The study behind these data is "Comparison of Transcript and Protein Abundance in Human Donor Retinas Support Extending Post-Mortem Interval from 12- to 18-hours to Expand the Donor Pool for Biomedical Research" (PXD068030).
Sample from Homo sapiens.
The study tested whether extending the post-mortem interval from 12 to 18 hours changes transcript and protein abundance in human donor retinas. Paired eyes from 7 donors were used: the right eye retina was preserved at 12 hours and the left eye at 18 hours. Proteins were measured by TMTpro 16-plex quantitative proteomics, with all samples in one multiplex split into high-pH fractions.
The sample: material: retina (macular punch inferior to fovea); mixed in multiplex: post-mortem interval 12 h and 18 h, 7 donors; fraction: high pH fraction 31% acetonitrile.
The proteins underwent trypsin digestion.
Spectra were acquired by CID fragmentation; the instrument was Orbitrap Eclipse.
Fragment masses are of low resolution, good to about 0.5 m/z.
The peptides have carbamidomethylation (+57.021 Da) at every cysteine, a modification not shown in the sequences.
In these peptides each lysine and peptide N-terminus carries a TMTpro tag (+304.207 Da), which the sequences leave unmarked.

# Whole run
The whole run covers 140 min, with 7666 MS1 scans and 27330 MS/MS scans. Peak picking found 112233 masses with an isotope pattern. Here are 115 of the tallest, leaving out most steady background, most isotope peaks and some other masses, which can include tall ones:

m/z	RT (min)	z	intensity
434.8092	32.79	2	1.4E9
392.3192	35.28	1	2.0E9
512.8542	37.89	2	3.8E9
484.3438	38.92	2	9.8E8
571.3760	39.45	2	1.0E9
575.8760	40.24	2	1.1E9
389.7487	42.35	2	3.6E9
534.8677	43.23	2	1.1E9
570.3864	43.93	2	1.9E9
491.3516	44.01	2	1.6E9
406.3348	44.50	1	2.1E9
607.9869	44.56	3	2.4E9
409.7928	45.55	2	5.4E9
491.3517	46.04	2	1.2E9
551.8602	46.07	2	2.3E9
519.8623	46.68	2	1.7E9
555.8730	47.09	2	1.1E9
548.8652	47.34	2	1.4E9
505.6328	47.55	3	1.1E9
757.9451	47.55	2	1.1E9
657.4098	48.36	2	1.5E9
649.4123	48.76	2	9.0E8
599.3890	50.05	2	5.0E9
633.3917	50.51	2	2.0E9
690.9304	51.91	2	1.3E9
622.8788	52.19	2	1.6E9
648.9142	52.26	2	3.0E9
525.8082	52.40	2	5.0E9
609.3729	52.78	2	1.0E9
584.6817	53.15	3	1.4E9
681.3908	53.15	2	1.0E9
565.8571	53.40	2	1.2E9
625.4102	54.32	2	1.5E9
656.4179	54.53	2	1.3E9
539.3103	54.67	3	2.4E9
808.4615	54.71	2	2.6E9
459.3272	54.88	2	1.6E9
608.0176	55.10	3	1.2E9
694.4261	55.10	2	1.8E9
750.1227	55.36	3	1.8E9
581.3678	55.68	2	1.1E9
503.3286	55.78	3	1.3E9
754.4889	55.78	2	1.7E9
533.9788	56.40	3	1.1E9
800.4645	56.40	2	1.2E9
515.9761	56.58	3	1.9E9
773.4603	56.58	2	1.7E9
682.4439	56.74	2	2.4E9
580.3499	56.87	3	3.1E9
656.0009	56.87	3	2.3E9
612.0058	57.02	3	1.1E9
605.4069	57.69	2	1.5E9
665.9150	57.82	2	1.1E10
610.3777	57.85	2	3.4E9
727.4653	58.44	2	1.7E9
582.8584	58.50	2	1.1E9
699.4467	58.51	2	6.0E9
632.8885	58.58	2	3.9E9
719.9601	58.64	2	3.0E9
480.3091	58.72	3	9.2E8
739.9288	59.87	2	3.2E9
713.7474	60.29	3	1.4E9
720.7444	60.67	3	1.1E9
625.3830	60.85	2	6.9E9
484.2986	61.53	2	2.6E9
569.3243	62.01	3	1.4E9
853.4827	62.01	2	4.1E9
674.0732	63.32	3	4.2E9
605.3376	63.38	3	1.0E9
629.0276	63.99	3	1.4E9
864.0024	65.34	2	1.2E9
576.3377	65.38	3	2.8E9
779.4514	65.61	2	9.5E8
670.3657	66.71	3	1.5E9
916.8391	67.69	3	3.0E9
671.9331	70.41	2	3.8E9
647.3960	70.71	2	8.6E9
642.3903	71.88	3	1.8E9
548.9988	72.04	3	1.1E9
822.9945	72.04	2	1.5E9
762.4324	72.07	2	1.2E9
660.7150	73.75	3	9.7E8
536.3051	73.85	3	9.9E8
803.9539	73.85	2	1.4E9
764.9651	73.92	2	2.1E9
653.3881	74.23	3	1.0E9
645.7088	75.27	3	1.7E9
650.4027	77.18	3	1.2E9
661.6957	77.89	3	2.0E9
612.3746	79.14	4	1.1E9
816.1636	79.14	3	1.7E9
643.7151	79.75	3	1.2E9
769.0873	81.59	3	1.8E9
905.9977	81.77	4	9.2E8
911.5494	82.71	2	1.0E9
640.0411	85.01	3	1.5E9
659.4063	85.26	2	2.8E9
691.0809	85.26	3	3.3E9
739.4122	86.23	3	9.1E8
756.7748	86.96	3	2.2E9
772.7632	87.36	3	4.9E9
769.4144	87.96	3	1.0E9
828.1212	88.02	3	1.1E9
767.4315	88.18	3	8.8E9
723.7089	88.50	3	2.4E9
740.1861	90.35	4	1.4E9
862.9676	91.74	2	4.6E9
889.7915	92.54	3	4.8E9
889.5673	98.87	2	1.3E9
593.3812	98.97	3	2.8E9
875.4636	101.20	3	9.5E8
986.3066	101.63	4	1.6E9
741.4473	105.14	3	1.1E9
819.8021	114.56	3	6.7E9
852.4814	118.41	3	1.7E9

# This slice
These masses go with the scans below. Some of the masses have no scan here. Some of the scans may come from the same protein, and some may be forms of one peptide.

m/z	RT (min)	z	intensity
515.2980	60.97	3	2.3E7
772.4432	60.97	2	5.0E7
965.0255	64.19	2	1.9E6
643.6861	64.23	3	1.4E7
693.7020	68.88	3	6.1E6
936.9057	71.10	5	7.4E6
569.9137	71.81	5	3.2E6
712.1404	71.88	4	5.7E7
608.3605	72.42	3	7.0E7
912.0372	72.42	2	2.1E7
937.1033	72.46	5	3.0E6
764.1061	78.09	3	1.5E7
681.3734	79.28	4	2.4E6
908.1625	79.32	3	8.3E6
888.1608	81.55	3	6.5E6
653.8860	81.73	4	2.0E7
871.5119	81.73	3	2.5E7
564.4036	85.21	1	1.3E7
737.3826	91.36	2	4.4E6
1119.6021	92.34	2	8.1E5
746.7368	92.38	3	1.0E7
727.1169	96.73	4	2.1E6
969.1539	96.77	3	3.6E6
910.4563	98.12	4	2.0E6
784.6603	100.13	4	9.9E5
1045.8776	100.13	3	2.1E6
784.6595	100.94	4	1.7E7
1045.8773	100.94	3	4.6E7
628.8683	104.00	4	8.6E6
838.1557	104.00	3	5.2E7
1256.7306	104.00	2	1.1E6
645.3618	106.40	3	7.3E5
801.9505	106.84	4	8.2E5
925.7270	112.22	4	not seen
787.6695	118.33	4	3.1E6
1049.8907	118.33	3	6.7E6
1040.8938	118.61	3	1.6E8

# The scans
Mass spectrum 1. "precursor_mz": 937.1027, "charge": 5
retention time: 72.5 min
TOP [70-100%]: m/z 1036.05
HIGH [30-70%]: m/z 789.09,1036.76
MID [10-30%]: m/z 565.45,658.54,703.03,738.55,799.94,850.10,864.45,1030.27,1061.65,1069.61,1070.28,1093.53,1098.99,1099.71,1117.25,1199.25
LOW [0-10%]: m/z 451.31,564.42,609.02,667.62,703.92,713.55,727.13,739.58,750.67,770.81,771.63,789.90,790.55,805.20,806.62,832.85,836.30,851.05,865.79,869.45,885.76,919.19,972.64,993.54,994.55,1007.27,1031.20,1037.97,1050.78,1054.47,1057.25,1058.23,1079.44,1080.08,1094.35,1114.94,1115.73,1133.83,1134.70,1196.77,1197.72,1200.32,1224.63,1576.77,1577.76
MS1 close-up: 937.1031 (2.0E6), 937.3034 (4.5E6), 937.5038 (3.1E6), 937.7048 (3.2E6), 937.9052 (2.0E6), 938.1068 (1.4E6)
Possible peptides:
* IFPPETSASVAATPPPSTASAPAAVN(deam)SSASADKPLSNMK (prob. 80%)
From: Poly [ADP-ribose] polymerase 1 (PARP1, P09874), if the peptide is right
Assigned peaks: y1 = 451.31, y6 = 993.54, y7++ = 713.55, y9++ = 806.62, y10++ = 850.10, y18++ = 1199.25, y26+++ = 1036.05, y27+++ = 1069.61, y28+++ = 1093.53, y29+++ = 1117.25, b2 = 565.45, b11++ = 703.03, b12++ = 738.55, b13 = 1576.77, b13++ = 789.09, y2-H2O = 564.42, y14++ or y26-H2O+++ = 1030.27, b20-H2O++ or b20-NH3++ = 1098.99, y6 13C = 994.55, b13 13C = 1577.76

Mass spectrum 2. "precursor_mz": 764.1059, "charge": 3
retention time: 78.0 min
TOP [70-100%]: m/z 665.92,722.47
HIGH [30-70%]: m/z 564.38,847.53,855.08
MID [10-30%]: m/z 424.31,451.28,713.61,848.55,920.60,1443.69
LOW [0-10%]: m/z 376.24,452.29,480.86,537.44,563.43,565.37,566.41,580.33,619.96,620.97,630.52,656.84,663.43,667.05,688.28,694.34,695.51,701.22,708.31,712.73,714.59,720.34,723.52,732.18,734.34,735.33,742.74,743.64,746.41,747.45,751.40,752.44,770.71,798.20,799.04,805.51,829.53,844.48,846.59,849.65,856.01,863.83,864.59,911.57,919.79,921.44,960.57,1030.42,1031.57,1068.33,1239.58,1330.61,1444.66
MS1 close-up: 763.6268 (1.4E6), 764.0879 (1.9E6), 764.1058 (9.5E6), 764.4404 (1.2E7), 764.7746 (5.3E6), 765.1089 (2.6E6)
Possible peptides:
* APGDQAWTQALPSVIK (prob. 99%)
From: D-glutamate cyclase, mitochondrial (DGLUCY, Q7Z3D6)
Assigned peaks: y1 = 451.28, y2 = 564.38, y3 = 663.43, y5 = 847.53, y5++ = 424.31, y6 = 960.57, y6++ = 480.86, y8++ = 580.33, b1 = 376.24, b6 = 844.48, b7 = 1030.42, b10 = 1330.61, b10++ = 665.92, b11 = 1443.69, b11++ = 722.47, b15++ = 920.60, y5-H2O = 829.53, b11-H2O++ = 713.61, b13-H2O++ = 805.51, b14-H2O++ = 855.08, y1 13C = 452.29, y2 13C = 565.37, y5 13C = 848.55, b11 13C = 1444.66

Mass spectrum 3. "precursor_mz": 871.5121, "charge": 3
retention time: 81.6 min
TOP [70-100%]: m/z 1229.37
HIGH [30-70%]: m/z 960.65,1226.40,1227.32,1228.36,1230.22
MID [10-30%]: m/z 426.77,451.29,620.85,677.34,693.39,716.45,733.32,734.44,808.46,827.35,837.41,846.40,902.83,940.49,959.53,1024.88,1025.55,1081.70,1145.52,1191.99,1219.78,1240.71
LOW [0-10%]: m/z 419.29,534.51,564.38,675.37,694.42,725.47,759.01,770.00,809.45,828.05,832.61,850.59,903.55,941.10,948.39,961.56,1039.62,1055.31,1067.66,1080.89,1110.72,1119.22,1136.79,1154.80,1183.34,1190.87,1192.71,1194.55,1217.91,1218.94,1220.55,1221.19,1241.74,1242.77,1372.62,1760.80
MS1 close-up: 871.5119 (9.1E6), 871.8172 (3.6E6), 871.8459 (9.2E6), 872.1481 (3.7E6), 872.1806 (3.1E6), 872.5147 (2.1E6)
Possible peptides:
* AQNDLIWNIKDELK (prob. 99%)
From: Poly [ADP-ribose] polymerase 1 (PARP1, P09874)
Assigned peaks: y1 = 451.29, y2 = 564.38, y3 = 693.39, y4 = 808.46, y5 = 1240.71, y5++ = 620.85, y6++ = 677.34, y8++ = 827.35, y10++ = 940.49, y12++ = 1055.31, y13++ = 1119.22, b4 = 733.32, b5 = 846.40, b6 = 959.53, b7 = 1145.52, b9 = 1372.62, b10++ = 902.83, b11++ = 960.65, b12++ = 1024.88, b13++ = 1081.70, y3-H2O = 675.37, y7-H2O++ = 725.47, y3 13C = 694.42, y4 13C = 809.45, y5 13C = 1241.74

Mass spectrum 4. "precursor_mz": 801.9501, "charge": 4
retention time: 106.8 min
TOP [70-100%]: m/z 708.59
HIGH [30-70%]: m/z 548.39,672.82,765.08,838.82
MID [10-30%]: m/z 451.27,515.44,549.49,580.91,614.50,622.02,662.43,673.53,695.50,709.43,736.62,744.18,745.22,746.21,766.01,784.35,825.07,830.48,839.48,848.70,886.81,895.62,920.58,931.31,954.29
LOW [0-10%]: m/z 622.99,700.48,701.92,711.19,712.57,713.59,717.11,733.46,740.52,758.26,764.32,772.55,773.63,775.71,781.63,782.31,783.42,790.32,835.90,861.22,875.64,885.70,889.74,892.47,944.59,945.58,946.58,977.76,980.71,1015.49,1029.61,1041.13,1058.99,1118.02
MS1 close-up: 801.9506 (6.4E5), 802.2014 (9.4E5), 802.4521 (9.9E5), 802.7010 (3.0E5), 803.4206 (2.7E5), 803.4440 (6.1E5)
Possible peptides:
* NTGLLLLSEVALGQCNELLEANPK (prob. 90%)
From: Poly [ADP-ribose] polymerase 2 (PARP2, Q9UGN5)
Assigned peaks: y1 = 451.27, y2 = 548.39, y3 = 662.43, y4 = 733.46, y12++ = 838.82, y13++ = 895.62, y14++ = 931.31, y15++ = 980.71, b7 = 1029.61, b10++ = 672.82, b11++ = 708.59, b12++ = 765.08, b17++ = 1058.99, b14-H2O++ = 848.70, y2 13C = 549.49

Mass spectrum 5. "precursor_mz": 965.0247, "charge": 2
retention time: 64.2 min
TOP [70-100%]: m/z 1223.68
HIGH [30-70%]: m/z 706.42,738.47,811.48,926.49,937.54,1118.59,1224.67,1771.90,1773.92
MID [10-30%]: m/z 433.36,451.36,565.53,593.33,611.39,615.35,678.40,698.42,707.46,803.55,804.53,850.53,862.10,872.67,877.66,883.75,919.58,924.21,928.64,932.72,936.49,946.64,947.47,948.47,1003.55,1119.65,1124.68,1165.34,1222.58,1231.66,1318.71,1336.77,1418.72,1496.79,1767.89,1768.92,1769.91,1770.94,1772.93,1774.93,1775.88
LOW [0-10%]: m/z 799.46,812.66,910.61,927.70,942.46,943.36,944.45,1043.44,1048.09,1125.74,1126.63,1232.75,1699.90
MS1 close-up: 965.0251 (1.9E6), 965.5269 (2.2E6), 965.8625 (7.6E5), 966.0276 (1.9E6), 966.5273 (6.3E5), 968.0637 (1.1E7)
Possible peptides:
* QCLPSLDLSCK (prob. 99%)
From: DNA-dependent protein kinase catalytic subunit (PRKDC, P78527)
Assigned peaks: y1 = 451.36, y2 = 611.39, y3 = 698.42, y4 = 811.48, y5 = 926.49, y7 = 1126.63, y8 = 1223.68, y9 = 1336.77, y10 = 1496.79, b2 = 593.33, b3 = 706.42, b4 = 803.55, b6 = 1003.55, b7 = 1118.59, b8 = 1231.66, b9 = 1318.71, a3 = 678.40, b1 or y1-H2O = 433.36, b3 13C = 707.46, y4 13C = 812.66, b7 13C = 1119.65, y8 13C = 1224.67, b8 13C = 1232.75

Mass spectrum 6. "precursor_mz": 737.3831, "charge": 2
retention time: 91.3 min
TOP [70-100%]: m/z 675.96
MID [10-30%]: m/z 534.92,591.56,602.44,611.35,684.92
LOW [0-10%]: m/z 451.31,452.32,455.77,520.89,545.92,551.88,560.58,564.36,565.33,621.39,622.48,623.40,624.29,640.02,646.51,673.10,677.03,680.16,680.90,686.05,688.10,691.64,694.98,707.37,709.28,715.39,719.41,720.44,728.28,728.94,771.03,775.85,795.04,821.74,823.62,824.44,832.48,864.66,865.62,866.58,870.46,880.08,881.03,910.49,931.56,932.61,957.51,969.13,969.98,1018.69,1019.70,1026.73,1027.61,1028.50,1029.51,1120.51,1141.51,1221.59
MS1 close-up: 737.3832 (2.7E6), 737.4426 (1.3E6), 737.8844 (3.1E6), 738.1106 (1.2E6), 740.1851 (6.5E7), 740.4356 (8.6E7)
Possible peptides:
* AIAFYSYTFS (prob. 80%)
From: N-acetyl-D-glucosamine kinase (NAGK, Q9UJ70), if the peptide is right
Assigned peaks: b4 = 707.37, b5 = 870.46, b7 = 1120.51, b8 = 1221.59

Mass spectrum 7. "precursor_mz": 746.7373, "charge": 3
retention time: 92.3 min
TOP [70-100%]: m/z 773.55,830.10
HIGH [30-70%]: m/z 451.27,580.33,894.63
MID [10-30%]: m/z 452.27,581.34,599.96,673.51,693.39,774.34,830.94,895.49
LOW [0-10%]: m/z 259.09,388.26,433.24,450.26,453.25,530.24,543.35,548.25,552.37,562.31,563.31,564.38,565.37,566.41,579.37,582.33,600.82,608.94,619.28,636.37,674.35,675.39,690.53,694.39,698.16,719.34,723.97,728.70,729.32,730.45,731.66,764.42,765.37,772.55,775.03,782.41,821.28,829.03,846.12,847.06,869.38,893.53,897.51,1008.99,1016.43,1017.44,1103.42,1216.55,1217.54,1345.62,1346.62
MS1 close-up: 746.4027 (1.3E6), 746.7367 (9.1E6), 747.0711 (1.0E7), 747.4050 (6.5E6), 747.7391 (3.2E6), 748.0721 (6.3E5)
Possible peptides:
* FLGCSFSLEEALEK (prob. 99%)
From: D-glutamate cyclase, mitochondrial (DGLUCY, Q7Z3D6)
Assigned peaks: y1 = 451.27, y2 = 580.33, y3 = 693.39, y4 = 764.42, y5 = 893.53, b2 = 565.37, b4 = 782.41, b5 = 869.38, b6 = 1016.43, b7 = 1103.42, b7++ = 552.37, b8 = 1216.55, b8++ = 608.94, b9 = 1345.62, b9++ = 673.51, b11++ = 773.55, b12++ = 830.10, b13++ = 894.63, y1-H2O = 433.24, y2-H2O = 562.31, y3-H2O = 675.39, b7-H2O++ = 543.35, b8-H2O++ = 599.96, b2 13C = 566.41, y2 13C = 581.34, y3 13C = 694.39, y4 13C = 765.37, b6 13C = 1017.44, b8 13C = 1217.54, b9 13C = 1346.62

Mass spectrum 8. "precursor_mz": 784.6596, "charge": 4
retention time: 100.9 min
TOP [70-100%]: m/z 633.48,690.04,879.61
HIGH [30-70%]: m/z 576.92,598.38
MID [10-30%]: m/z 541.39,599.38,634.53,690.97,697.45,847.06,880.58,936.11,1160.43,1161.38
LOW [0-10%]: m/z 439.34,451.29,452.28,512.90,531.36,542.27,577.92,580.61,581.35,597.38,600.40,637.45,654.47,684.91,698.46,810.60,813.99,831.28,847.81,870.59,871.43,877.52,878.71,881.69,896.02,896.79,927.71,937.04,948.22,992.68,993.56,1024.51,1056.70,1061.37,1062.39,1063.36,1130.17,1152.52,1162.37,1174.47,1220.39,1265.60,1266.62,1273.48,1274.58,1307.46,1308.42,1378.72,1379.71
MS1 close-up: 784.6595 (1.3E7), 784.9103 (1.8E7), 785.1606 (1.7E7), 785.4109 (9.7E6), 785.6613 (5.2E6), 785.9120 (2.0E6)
Possible peptides:
* VADGMVFGALLPCEECSGQLVFK (prob. 99%)
From: Poly [ADP-ribose] polymerase 1 (PARP1, P09874)
Assigned peaks: y1 = 451.29, y2 = 598.38, y3 = 697.45, y12++ = 879.61, y13++ = 936.11, y14++ = 992.68, y16++ = 1056.70, b6 = 877.52, b8++ = 541.39, b9 = 1152.52, b9++ = 576.92, b10++ = 633.48, b11 = 1378.72, b11++ = 690.04, y12-H2O++ = 870.59, y1 13C = 452.28, y2 13C = 599.38, y3 13C = 698.46, b11 13C = 1379.71

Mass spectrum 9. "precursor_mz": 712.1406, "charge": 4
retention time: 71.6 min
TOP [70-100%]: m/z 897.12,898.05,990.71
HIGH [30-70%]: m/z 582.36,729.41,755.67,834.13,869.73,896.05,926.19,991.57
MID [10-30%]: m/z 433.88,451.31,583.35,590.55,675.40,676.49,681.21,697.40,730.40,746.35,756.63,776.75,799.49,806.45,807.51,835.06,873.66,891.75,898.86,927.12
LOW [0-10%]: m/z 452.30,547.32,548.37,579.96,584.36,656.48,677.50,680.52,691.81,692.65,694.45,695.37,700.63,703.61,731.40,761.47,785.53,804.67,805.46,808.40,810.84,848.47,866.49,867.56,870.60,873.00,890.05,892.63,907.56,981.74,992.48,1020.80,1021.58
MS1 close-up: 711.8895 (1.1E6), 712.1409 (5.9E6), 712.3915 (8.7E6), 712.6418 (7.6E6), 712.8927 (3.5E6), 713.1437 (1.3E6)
Possible peptides:
* LEQMPSKEDAIEHFMK (prob. 99%)
From: Poly [ADP-ribose] polymerase 1 (PARP1, P09874)
Assigned peaks: y1 = 451.31, y2 = 582.36, y3 = 729.41, y4 = 866.49, y4++ = 433.88, y7++ = 590.55, y12++ = 1020.80, b2 = 547.32, b3 = 675.40, b4 = 806.45, b8++ = 776.75, b9++ = 834.13, b10++ = 869.73, b11++ = 926.19, b12++ = 990.71, b14+++ = 755.67, y4-H2O = 848.47, y1 13C = 452.30, y2 13C = 583.35, y3 13C = 730.40, b4 13C = 807.51

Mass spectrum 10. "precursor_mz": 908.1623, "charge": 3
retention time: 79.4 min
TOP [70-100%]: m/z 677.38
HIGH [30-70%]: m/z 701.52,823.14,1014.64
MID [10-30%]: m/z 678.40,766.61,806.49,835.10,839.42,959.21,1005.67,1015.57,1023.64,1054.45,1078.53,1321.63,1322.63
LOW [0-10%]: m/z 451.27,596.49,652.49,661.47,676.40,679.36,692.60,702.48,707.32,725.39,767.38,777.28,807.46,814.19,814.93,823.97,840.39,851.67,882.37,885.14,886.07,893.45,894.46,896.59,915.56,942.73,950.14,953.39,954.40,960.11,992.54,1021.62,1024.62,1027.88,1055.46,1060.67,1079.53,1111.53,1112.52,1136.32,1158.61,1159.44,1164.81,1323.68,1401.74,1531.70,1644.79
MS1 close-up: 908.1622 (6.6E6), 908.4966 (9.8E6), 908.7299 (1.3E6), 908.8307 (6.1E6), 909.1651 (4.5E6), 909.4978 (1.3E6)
Possible peptides:
* FCQVNTGPLPLLGQSEPEK (prob. 99%)
From: D-glutamate cyclase, mitochondrial (DGLUCY, Q7Z3D6)
Assigned peaks: y1 = 451.27, y3 = 677.38, y5 = 893.45, y6 = 1021.62, y7 = 1078.53, y8++ = 596.49, y10 = 1401.74, y10++ = 701.52, y13++ = 835.10, y15++ = 942.73, b4 = 839.42, b5 = 953.39, b6 = 1054.45, b7 = 1111.53, b9 = 1321.63, b9++ = 661.47, b11 = 1531.70, b11++ = 766.61, b12 = 1644.79, b12++ = 823.14, b13++ = 851.67, b14++ = 915.56, b15++ = 959.21, b16++ = 1023.64, b16-H2O++ = 1014.64, y4 or y12++ = 806.49, y3 13C = 678.40, b4 13C = 840.39, y5 13C = 894.46, b5 13C = 954.40, b6 13C = 1055.46, y7 13C = 1079.53, b7 13C = 1112.52, b9 13C = 1322.63

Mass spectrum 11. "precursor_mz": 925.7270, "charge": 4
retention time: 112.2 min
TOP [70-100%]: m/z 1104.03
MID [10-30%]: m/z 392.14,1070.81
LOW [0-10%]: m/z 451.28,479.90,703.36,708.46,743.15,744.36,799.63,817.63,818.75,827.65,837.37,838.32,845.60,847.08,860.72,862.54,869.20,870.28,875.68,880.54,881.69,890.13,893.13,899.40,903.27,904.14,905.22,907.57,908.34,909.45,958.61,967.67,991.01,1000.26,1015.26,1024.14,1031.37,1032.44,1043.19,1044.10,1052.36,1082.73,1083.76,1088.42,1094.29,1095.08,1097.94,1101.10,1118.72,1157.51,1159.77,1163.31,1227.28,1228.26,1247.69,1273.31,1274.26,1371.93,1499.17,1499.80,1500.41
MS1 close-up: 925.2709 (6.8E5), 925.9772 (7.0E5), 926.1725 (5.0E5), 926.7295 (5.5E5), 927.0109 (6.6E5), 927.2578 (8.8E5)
Possible peptides:
* VLVQTLCEPASIGFNIGDVQVMAHLPDVCVN (prob. 90%)
From: DNA-dependent protein kinase catalytic subunit (PRKDC, P78527)
Assigned peaks: y3 = 392.14, y6 = 703.36, y19++ = 1043.19, y23++ = 1227.28, b5 = 845.60, b6 = 958.61, b7 = 1118.72, b8 = 1247.69, b15++ = 967.67, b16++ = 1024.14, b19++ = 1159.77, b21++ = 1273.31

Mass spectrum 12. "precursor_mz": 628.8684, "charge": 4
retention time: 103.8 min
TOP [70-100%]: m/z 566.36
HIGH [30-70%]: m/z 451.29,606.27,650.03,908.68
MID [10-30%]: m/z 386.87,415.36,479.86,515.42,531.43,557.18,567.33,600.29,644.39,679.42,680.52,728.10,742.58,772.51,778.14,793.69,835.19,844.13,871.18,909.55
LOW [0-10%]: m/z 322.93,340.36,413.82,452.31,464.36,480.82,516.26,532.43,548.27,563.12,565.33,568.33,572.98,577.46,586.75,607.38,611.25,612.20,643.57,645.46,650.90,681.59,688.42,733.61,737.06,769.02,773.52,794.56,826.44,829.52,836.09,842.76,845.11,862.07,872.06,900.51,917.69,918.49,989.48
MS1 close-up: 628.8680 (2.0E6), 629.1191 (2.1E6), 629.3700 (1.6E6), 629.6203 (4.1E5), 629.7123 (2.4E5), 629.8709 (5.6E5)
Possible peptides:
* LLLQGEADQSLLTFIDK (prob. 99%)
From: DNA-dependent protein kinase catalytic subunit (PRKDC, P78527)
Assigned peaks: y1 = 451.29, y2 = 566.36, y3 = 679.42, y3++ = 340.36, y4 = 826.44, y10++ = 742.58, y11++ = 778.14, y13++ = 871.18, b2 = 531.43, b3 = 644.39, b4 = 772.51, b4++ = 386.87, b5 = 829.52, b7++ = 515.42, b8++ = 572.98, b11++ = 737.06, b12++ = 793.69, b13++ = 844.13, b14++ = 917.69, y2-H2O = 548.27, b11-H2O++ = 728.10, b13-H2O++ = 835.19, b14-H2O++ = 908.68, y1 13C = 452.31, b2 13C = 532.43, y2 13C = 567.33, b3 13C = 645.46, b4 13C = 773.52

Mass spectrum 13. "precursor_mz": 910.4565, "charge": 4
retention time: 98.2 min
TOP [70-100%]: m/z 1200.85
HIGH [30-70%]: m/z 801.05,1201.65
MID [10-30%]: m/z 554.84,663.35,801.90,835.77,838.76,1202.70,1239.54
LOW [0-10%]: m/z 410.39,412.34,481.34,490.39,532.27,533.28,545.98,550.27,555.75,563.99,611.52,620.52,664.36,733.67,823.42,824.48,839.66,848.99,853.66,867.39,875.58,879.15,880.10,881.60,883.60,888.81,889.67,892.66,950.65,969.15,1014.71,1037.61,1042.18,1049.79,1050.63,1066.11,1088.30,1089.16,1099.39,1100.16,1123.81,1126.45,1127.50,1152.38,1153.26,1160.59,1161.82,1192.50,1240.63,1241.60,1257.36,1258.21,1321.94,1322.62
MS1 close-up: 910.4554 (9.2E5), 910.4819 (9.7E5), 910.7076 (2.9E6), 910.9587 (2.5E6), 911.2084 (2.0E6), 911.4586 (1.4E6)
Possible peptides:
* SGTICSSELPGAFEAAGFHLNEHLYNMIIR (prob. 90%)
From: Calpain small subunit 1 (CAPNS1, P04632)
Assigned peaks: y4 = 532.27, y14++ = 879.15, y18++ = 1088.30, y21++ = 1200.85, y21+++ = 801.05, y22+++ = 838.76, b3 = 550.27, b4 = 663.35, b5 = 823.42, b8 = 1126.45, b9 = 1239.54, y4 13C = 533.28, b4 13C = 664.36, b5 13C = 824.48, b8 13C = 1127.50, b9 13C = 1240.63

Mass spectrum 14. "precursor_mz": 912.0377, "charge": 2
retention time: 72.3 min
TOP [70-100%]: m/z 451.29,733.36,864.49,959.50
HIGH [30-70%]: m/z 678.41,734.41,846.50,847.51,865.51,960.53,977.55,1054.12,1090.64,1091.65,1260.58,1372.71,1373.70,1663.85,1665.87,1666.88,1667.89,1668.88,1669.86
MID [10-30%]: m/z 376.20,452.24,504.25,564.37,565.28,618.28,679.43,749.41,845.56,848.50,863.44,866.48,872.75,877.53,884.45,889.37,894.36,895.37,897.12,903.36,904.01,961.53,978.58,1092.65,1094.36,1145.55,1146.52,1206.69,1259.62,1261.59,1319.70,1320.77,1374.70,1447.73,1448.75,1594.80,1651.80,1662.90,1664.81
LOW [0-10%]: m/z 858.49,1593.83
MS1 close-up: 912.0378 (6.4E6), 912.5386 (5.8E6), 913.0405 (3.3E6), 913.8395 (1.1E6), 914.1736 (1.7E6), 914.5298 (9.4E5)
Against scan 3, the neutral mass is about 789.45 Da lighter. Recurring here: that scan's b4, b6, b7, b9, y1 and y2.
Possible peptides:
* AQNDLIWNIK (prob. 99%)
From: Poly [ADP-ribose] polymerase 1 (PARP1, P09874)
Assigned peaks: y1 = 451.29, y2 = 564.37, y3 = 678.41, y4 = 864.49, y5 = 977.55, y6 = 1090.64, y8 = 1319.70, y9 = 1447.73, b1 = 376.20, b2 = 504.25, b3 = 618.28, b4 = 733.36, b6 = 959.50, b7 = 1145.55, b8 = 1259.62, b9 = 1372.71, b5 or y4-H2O = 846.50, y1 13C = 452.24, y2 13C = 565.28, y3 13C = 679.43, b4 13C = 734.41, y4 13C = 865.51, b6 13C = 960.53, y5 13C = 978.58, y8 13C = 1320.77

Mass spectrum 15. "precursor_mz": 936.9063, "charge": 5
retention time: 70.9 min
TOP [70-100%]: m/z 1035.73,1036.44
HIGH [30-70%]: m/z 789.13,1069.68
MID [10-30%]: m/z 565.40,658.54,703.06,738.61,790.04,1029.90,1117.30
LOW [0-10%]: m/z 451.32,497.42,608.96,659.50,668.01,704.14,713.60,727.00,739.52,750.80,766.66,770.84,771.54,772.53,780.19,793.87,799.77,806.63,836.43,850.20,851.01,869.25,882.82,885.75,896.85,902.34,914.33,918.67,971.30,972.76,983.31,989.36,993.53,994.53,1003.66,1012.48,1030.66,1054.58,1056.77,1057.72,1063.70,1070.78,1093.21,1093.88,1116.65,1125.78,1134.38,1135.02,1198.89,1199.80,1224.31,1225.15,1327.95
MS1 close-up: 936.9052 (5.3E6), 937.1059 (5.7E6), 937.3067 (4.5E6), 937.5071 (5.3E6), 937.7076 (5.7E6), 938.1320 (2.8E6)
Possible peptides:
* IFPPETSASVAATPPPSTASAPAAVNSSASADKPLSNMK (prob. 99%)
From: Poly [ADP-ribose] polymerase 1 (PARP1, P09874)
Assigned peaks: y1 = 451.32, y6 = 993.53, y10++ = 850.20, y26+++ = 1035.73, y27+++ = 1069.68, y28+++ = 1093.21, b2 = 565.40, b11++ = 703.06, b12++ = 738.61, b13++ = 789.13, y14++ or y26-H2O+++ = 1029.90, y6 13C = 994.53

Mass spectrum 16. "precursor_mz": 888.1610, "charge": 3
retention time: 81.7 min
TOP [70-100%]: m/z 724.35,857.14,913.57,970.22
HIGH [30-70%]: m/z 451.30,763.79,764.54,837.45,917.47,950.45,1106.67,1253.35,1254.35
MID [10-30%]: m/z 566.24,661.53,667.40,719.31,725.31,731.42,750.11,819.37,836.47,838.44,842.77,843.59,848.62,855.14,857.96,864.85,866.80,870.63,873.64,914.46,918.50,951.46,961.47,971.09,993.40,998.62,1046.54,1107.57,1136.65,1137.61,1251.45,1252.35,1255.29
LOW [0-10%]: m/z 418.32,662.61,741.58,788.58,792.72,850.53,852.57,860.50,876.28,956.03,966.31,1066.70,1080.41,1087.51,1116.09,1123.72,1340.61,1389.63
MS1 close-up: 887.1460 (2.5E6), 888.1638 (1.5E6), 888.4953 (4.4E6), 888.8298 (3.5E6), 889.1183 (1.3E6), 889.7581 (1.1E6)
Possible peptides:
* ILAEADGLSTNHWLIGTDK (prob. 99%)
From: N-acetyl-D-glucosamine kinase (NAGK, Q9UJ70)
Assigned peaks: y1 = 451.30, y2 = 566.24, y3 = 667.40, y4 = 724.35, y5 = 837.45, y6 = 950.45, y7 = 1136.65, y11++ = 788.58, y13++ = 873.64, y17++ = 1066.70, b1 = 418.32, b4 = 731.42, b6 = 917.47, b8 = 1087.51, b11 = 1389.63, b12++ = 763.79, b13++ = 857.14, b14++ = 913.57, b15++ = 970.22, b16++ = 998.62, b18++ = 1106.67, y4 13C = 725.31, y5 13C = 838.44, b6 13C = 918.50, y6 13C = 951.46, y7 13C = 1137.61

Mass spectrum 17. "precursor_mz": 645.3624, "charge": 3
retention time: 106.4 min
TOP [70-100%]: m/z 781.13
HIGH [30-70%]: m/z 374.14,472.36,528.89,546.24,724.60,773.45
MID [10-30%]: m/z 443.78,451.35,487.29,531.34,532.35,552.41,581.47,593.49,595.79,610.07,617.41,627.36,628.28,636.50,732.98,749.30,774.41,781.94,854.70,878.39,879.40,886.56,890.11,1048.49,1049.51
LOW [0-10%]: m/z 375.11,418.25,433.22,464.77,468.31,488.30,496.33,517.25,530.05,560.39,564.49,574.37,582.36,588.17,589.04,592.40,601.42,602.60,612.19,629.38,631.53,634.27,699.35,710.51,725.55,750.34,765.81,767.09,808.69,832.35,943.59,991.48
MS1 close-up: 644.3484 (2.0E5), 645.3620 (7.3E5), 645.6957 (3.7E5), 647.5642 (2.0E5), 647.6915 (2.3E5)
Possible peptides:
* LLGGQIGLEDFIFAH (prob. 50%)
* LLGGQLGLEDFIFAH (prob. 50%)
From: PDZ domain-containing protein GIPC1 (GIPC1, O14908) (or a close relative)
Assigned peaks for the first candidate: y3 = 374.14, y4 = 487.29, y5 = 634.27, y6 = 749.30, y7 = 878.39, y8 = 991.48, y8++ = 496.33, y9 = 1048.49, y10++ = 581.47, b1 = 418.25, b2 = 531.34, b5 = 773.45, b6 = 886.56, b7 = 943.59, b7++ = 472.36, b8++ = 528.89, b9++ = 593.49, b11++ = 724.60, b12++ = 781.13, b13++ = 854.70, b14++ = 890.11, b4-H2O = 627.36, a3 = 560.39, a4 = 617.41, y3 13C = 375.11, y6 13C = 750.34, b5 13C = 774.41, y7 13C = 879.40, y9 13C = 1049.51

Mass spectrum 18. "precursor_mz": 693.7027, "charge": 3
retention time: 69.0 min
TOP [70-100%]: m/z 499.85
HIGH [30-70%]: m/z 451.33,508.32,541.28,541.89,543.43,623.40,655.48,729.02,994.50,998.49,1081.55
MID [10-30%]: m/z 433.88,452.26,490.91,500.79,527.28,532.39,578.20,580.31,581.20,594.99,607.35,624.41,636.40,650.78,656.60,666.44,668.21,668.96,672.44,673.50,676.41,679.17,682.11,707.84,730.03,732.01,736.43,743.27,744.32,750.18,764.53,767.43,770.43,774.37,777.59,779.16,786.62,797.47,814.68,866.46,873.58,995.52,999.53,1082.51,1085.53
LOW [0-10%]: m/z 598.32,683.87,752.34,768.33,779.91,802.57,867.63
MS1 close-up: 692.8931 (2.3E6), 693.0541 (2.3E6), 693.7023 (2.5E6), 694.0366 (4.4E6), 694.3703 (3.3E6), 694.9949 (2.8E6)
Possible peptides:
* M(ox)AIMVQSPMFDGK (prob. 95%)
From: Poly [ADP-ribose] polymerase 1 (PARP1, P09874)
Assigned peaks: y1 = 451.33, y2 = 508.32, y3 = 623.40, y4 = 770.43, y6 = 998.49, y6++ = 499.85, y7 = 1085.53, y7++ = 543.43, y8++ = 607.35, y11++ = 779.16, b3 = 636.40, b4 = 767.43, b5 = 866.46, b6 = 994.50, b7 = 1081.55, b7++ = 541.28, b9++ = 655.48, b10++ = 729.02, b11++ = 786.62, y3 13C = 624.41, b4 13C = 768.33, b5 13C = 867.63, b6 13C = 995.52, y6 13C = 999.53, b7 13C = 1082.51

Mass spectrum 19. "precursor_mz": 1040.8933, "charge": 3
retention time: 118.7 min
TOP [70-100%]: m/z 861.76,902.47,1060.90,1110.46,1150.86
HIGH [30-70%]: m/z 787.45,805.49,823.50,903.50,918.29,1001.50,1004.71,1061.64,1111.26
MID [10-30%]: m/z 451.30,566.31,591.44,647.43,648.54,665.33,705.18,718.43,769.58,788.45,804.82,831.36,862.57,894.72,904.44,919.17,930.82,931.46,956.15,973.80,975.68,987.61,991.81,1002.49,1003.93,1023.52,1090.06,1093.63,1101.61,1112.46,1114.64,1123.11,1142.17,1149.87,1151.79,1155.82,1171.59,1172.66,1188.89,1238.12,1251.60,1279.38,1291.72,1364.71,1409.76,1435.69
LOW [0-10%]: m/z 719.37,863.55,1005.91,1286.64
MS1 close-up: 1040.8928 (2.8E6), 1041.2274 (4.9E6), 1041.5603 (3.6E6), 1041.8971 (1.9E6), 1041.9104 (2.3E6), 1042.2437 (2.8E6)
Possible peptides:
* FESQDTVALLEAILDGIVDPVDSTLR (prob. 90%)
From: DNA-dependent protein kinase catalytic subunit (PRKDC, P78527)
Assigned peaks: y5 = 591.44, y7 = 787.45, y8 = 902.47, y9 = 1001.50, y10 = 1114.64, y11 = 1171.59, y12 = 1286.64, b13++ = 861.76, b14++ = 918.29, b15++ = 975.68, b16++ = 1003.93, b17++ = 1060.90, b18++ = 1110.46, b7-H2O = 1093.63, y7 13C = 788.45, y8 13C = 903.50, y9 13C = 1002.49

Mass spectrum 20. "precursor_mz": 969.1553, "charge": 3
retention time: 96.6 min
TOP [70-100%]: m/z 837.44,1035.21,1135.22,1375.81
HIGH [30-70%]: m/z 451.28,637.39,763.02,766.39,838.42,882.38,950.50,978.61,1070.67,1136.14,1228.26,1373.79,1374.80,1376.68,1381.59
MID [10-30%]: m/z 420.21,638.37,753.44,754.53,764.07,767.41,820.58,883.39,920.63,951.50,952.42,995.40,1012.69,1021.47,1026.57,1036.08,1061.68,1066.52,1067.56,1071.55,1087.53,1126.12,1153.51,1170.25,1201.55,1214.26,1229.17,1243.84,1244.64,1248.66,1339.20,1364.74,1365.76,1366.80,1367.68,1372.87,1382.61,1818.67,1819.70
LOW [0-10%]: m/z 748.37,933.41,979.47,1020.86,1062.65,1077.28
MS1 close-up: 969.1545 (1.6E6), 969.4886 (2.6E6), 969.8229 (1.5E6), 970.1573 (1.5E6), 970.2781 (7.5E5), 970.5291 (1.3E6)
Possible peptides:
* DFWELASLDCYNHLAEWK (prob. 99%)
From: DNA-dependent protein kinase catalytic subunit (PRKDC, P78527)
Assigned peaks: y1 = 451.28, y2 = 637.39, y3 = 766.39, y4 = 837.44, y5 = 950.50, y6 = 1087.53, y7 = 1201.55, y8 = 1364.74, y9++ = 763.02, y10++ = 820.58, y12++ = 920.63, y14++ = 1012.69, y15++ = 1077.28, y16++ = 1170.25, y17++ = 1243.84, b1 = 420.21, b3 = 753.44, b4 = 882.38, b5 = 995.40, b6 = 1066.52, b7 = 1153.51, b9 = 1381.59, b12 = 1818.67, b13++ = 978.61, b14++ = 1035.21, b15++ = 1070.67, b16++ = 1135.22, b17++ = 1228.26, y3-H2O = 748.37, y5-NH3 = 933.41, b8-H2O = 1248.66, b15-H2O++ = 1061.68, b16-H2O++ = 1126.12, y2 13C = 638.37, y3 13C = 767.41, y4 13C = 838.42, b4 13C = 883.39, y5 13C = 951.50, b6 13C = 1067.56, y8 13C = 1365.76, b9 13C = 1382.61, b12 13C = 1819.70

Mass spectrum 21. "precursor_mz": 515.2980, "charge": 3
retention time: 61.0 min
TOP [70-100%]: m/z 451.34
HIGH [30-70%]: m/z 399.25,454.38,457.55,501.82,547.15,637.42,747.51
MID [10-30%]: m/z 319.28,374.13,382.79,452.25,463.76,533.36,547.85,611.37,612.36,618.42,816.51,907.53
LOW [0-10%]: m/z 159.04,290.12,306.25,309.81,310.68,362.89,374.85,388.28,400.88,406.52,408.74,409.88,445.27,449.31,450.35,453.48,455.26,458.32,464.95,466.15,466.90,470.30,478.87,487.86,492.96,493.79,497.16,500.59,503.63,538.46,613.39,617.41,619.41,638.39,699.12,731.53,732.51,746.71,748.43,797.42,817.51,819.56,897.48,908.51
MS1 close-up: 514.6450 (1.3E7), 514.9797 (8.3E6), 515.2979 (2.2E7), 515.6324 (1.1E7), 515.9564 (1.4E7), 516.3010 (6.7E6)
Possible peptides:
* TLVECWK (prob. 99%)
From: DNA-dependent protein kinase catalytic subunit (PRKDC, P78527)
Assigned peaks: y1 = 451.34, y2 = 637.42, y2++ = 319.28, y3 = 797.42, y3++ = 399.25, y4++ = 463.76, b3 = 618.42, b4 = 747.51, b4++ = 374.13, b5 = 907.53, b5++ = 454.38, b6++ = 547.15, b5-H2O++ = 445.27, immonium W = 159.04, y1 13C = 452.25, y2 13C = 638.39, b4 13C = 748.43

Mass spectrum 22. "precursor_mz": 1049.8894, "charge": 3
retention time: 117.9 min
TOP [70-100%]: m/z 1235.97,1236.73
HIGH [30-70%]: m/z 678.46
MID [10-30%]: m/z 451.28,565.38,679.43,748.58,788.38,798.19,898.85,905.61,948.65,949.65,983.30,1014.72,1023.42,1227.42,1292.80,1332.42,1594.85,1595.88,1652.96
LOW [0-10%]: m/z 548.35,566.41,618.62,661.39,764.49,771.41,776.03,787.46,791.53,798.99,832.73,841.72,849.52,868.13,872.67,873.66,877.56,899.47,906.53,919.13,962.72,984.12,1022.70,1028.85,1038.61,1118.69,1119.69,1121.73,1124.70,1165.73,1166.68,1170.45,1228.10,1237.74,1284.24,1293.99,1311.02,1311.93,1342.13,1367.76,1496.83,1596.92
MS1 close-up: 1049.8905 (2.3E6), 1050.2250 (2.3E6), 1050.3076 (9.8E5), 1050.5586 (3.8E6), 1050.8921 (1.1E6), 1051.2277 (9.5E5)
Possible peptides:
* LFAQLAGDDMEVSATELM(ox)NILNK (prob. 99%)
From: Calpain small subunit 1 (CAPNS1, P04632)
Assigned peaks: y1 = 451.28, y3 = 678.46, y4 = 791.53, y5 = 905.61, y7 = 1165.73, y12 = 1652.96, y15++ = 1014.72, b4 = 764.49, b5 = 877.56, b6 = 948.65, b11++ = 748.58, b12 = 1594.85, b12++ = 798.19, b20++ = 1235.97, y3-NH3 = 661.39, b14-H2O++ = 868.13, b16-H2O++ = 983.30, y2 or b2 = 565.38, y3 13C = 679.43, y5 13C = 906.53, b6 13C = 949.65

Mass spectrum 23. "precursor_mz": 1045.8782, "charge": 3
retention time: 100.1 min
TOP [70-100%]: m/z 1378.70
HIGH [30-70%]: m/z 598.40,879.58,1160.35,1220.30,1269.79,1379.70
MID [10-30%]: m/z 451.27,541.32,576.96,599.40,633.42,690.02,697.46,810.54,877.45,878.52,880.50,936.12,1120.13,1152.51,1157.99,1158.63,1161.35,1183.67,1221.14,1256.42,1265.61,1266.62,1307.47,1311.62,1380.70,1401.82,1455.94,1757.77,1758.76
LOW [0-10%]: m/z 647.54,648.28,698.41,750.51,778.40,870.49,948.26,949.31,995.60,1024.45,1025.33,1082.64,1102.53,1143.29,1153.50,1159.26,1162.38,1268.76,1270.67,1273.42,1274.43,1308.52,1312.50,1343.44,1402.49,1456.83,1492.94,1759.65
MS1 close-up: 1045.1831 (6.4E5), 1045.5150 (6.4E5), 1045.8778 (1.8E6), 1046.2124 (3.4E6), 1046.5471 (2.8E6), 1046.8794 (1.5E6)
The same neutral mass as scan 8, in a different charge state. The peaks in common include that scan's b10++, b11, b11++, y1, y2, y3, y12++ and y13++.
Possible peptides:
* VADGMVFGALLPCEECSGQLVFK (prob. 99%)
From: Poly [ADP-ribose] polymerase 1 (PARP1, P09874)
Assigned peaks: y1 = 451.27, y2 = 598.40, y3 = 697.46, y4 = 810.54, y6 = 995.60, y7 = 1082.64, y12 = 1757.77, y12++ = 879.58, y13++ = 936.12, y20++ = 1273.42, b5 = 778.40, b6 = 877.45, b7 = 1024.45, b9 = 1152.51, b9++ = 576.96, b10 = 1265.61, b10++ = 633.42, b11 = 1378.70, b11++ = 690.02, b20++ = 1220.30, b21++ = 1269.79, b22++ = 1343.44, y12-H2O++ = 870.49, y2 13C = 599.40, y3 13C = 698.41, b7 13C = 1025.33, b9 13C = 1153.50, b10 13C = 1266.62, b11 13C = 1379.70, y12 13C = 1758.76

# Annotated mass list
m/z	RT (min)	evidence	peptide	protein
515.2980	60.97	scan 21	TLVECWK	PRKDC
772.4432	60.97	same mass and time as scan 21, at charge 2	TLVECWK	PRKDC
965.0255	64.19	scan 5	QCLPSLDLSCK	PRKDC
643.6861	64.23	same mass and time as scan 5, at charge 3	QCLPSLDLSCK	PRKDC
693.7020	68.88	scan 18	M(ox)AIMVQSPMFDGK	PARP1
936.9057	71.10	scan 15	IFPPETSASVAATPPPSTASAPAAVNSSASADKPLSNMK	PARP1
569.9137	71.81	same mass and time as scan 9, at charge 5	LEQMPSKEDAIEHFMK	PARP1
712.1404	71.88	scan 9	LEQMPSKEDAIEHFMK	PARP1
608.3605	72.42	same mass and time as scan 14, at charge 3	AQNDLIWNIK	PARP1
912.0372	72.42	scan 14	AQNDLIWNIK	PARP1
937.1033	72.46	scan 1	IFPPETSASVAATPPPSTASAPAAVN(deam)SSASADKPLSNMK (uncertain)	PARP1, if the peptide is right
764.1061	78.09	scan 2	APGDQAWTQALPSVIK	DGLUCY
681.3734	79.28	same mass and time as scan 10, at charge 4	FCQVNTGPLPLLGQSEPEK	DGLUCY
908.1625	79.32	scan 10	FCQVNTGPLPLLGQSEPEK	DGLUCY
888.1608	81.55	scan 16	ILAEADGLSTNHWLIGTDK	NAGK
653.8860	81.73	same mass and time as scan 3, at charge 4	AQNDLIWNIKDELK	PARP1
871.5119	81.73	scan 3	AQNDLIWNIKDELK	PARP1
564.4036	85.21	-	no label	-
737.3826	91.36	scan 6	AIAFYSYTFS (uncertain)	NAGK, if the peptide is right
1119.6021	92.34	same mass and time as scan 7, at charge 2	FLGCSFSLEEALEK	DGLUCY
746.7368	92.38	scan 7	FLGCSFSLEEALEK	DGLUCY
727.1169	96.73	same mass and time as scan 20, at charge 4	DFWELASLDCYNHLAEWK	PRKDC
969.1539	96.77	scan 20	DFWELASLDCYNHLAEWK	PRKDC
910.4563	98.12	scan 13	SGTICSSELPGAFEAAGFHLNEHLYNMIIR	CAPNS1
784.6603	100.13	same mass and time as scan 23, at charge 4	VADGMVFGALLPCEECSGQLVFK	PARP1
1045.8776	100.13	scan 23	VADGMVFGALLPCEECSGQLVFK	PARP1
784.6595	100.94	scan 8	VADGMVFGALLPCEECSGQLVFK	PARP1
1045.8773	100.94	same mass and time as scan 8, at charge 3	VADGMVFGALLPCEECSGQLVFK	PARP1
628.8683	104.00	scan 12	LLLQGEADQSLLTFIDK	PRKDC
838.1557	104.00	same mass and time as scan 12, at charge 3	LLLQGEADQSLLTFIDK	PRKDC
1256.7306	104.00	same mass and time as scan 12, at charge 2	LLLQGEADQSLLTFIDK	PRKDC
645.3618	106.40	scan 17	LLGGQIGLEDFIFAH (I or L uncertain)	GIPC1 (or a close relative)
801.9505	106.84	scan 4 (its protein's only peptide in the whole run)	NTGLLLLSEVALGQCNELLEANPK	PARP2 (rests on one peptide)
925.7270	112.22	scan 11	VLVQTLCEPASIGFNIGDVQVMAHLPDVCVN	PRKDC
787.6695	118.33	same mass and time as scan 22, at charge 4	LFAQLAGDDMEVSATELM(ox)NILNK	CAPNS1
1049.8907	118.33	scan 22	LFAQLAGDDMEVSATELM(ox)NILNK	CAPNS1
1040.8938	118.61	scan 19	FESQDTVALLEAILDGIVDPVDSTLR	PRKDC

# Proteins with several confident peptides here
- Scans 2, 7 and 10: 3 peptides of D-glutamate cyclase, mitochondrial (DGLUCY, Q7Z3D6). These scans cover residues 55-73, 121-134 and 552-567 of its 616 residues.
- Scans 3, 8, 9, 14, 15, 18 and 23: 6 peptides of Poly [ADP-ribose] polymerase 1 (PARP1, P09874). These scans cover residues 35-47, 240-253, 283-305, 356-394 and 601-616 of its 1014 residues. Scan 1 may belong here too.
- Scans 5, 11, 12, 19, 20 and 21: 6 peptides of DNA-dependent protein kinase catalytic subunit (PRKDC, P78527). These scans cover residues 1001-1026, 1371-1401, 1498-1508, 2240-2246, 2992-3009 and 3051-3067 of its 4128 residues.
- Scans 13 and 22: 2 peptides of Calpain small subunit 1 (CAPNS1, P04632). These scans cover residues 104-126 and 186-215 of its 268 residues.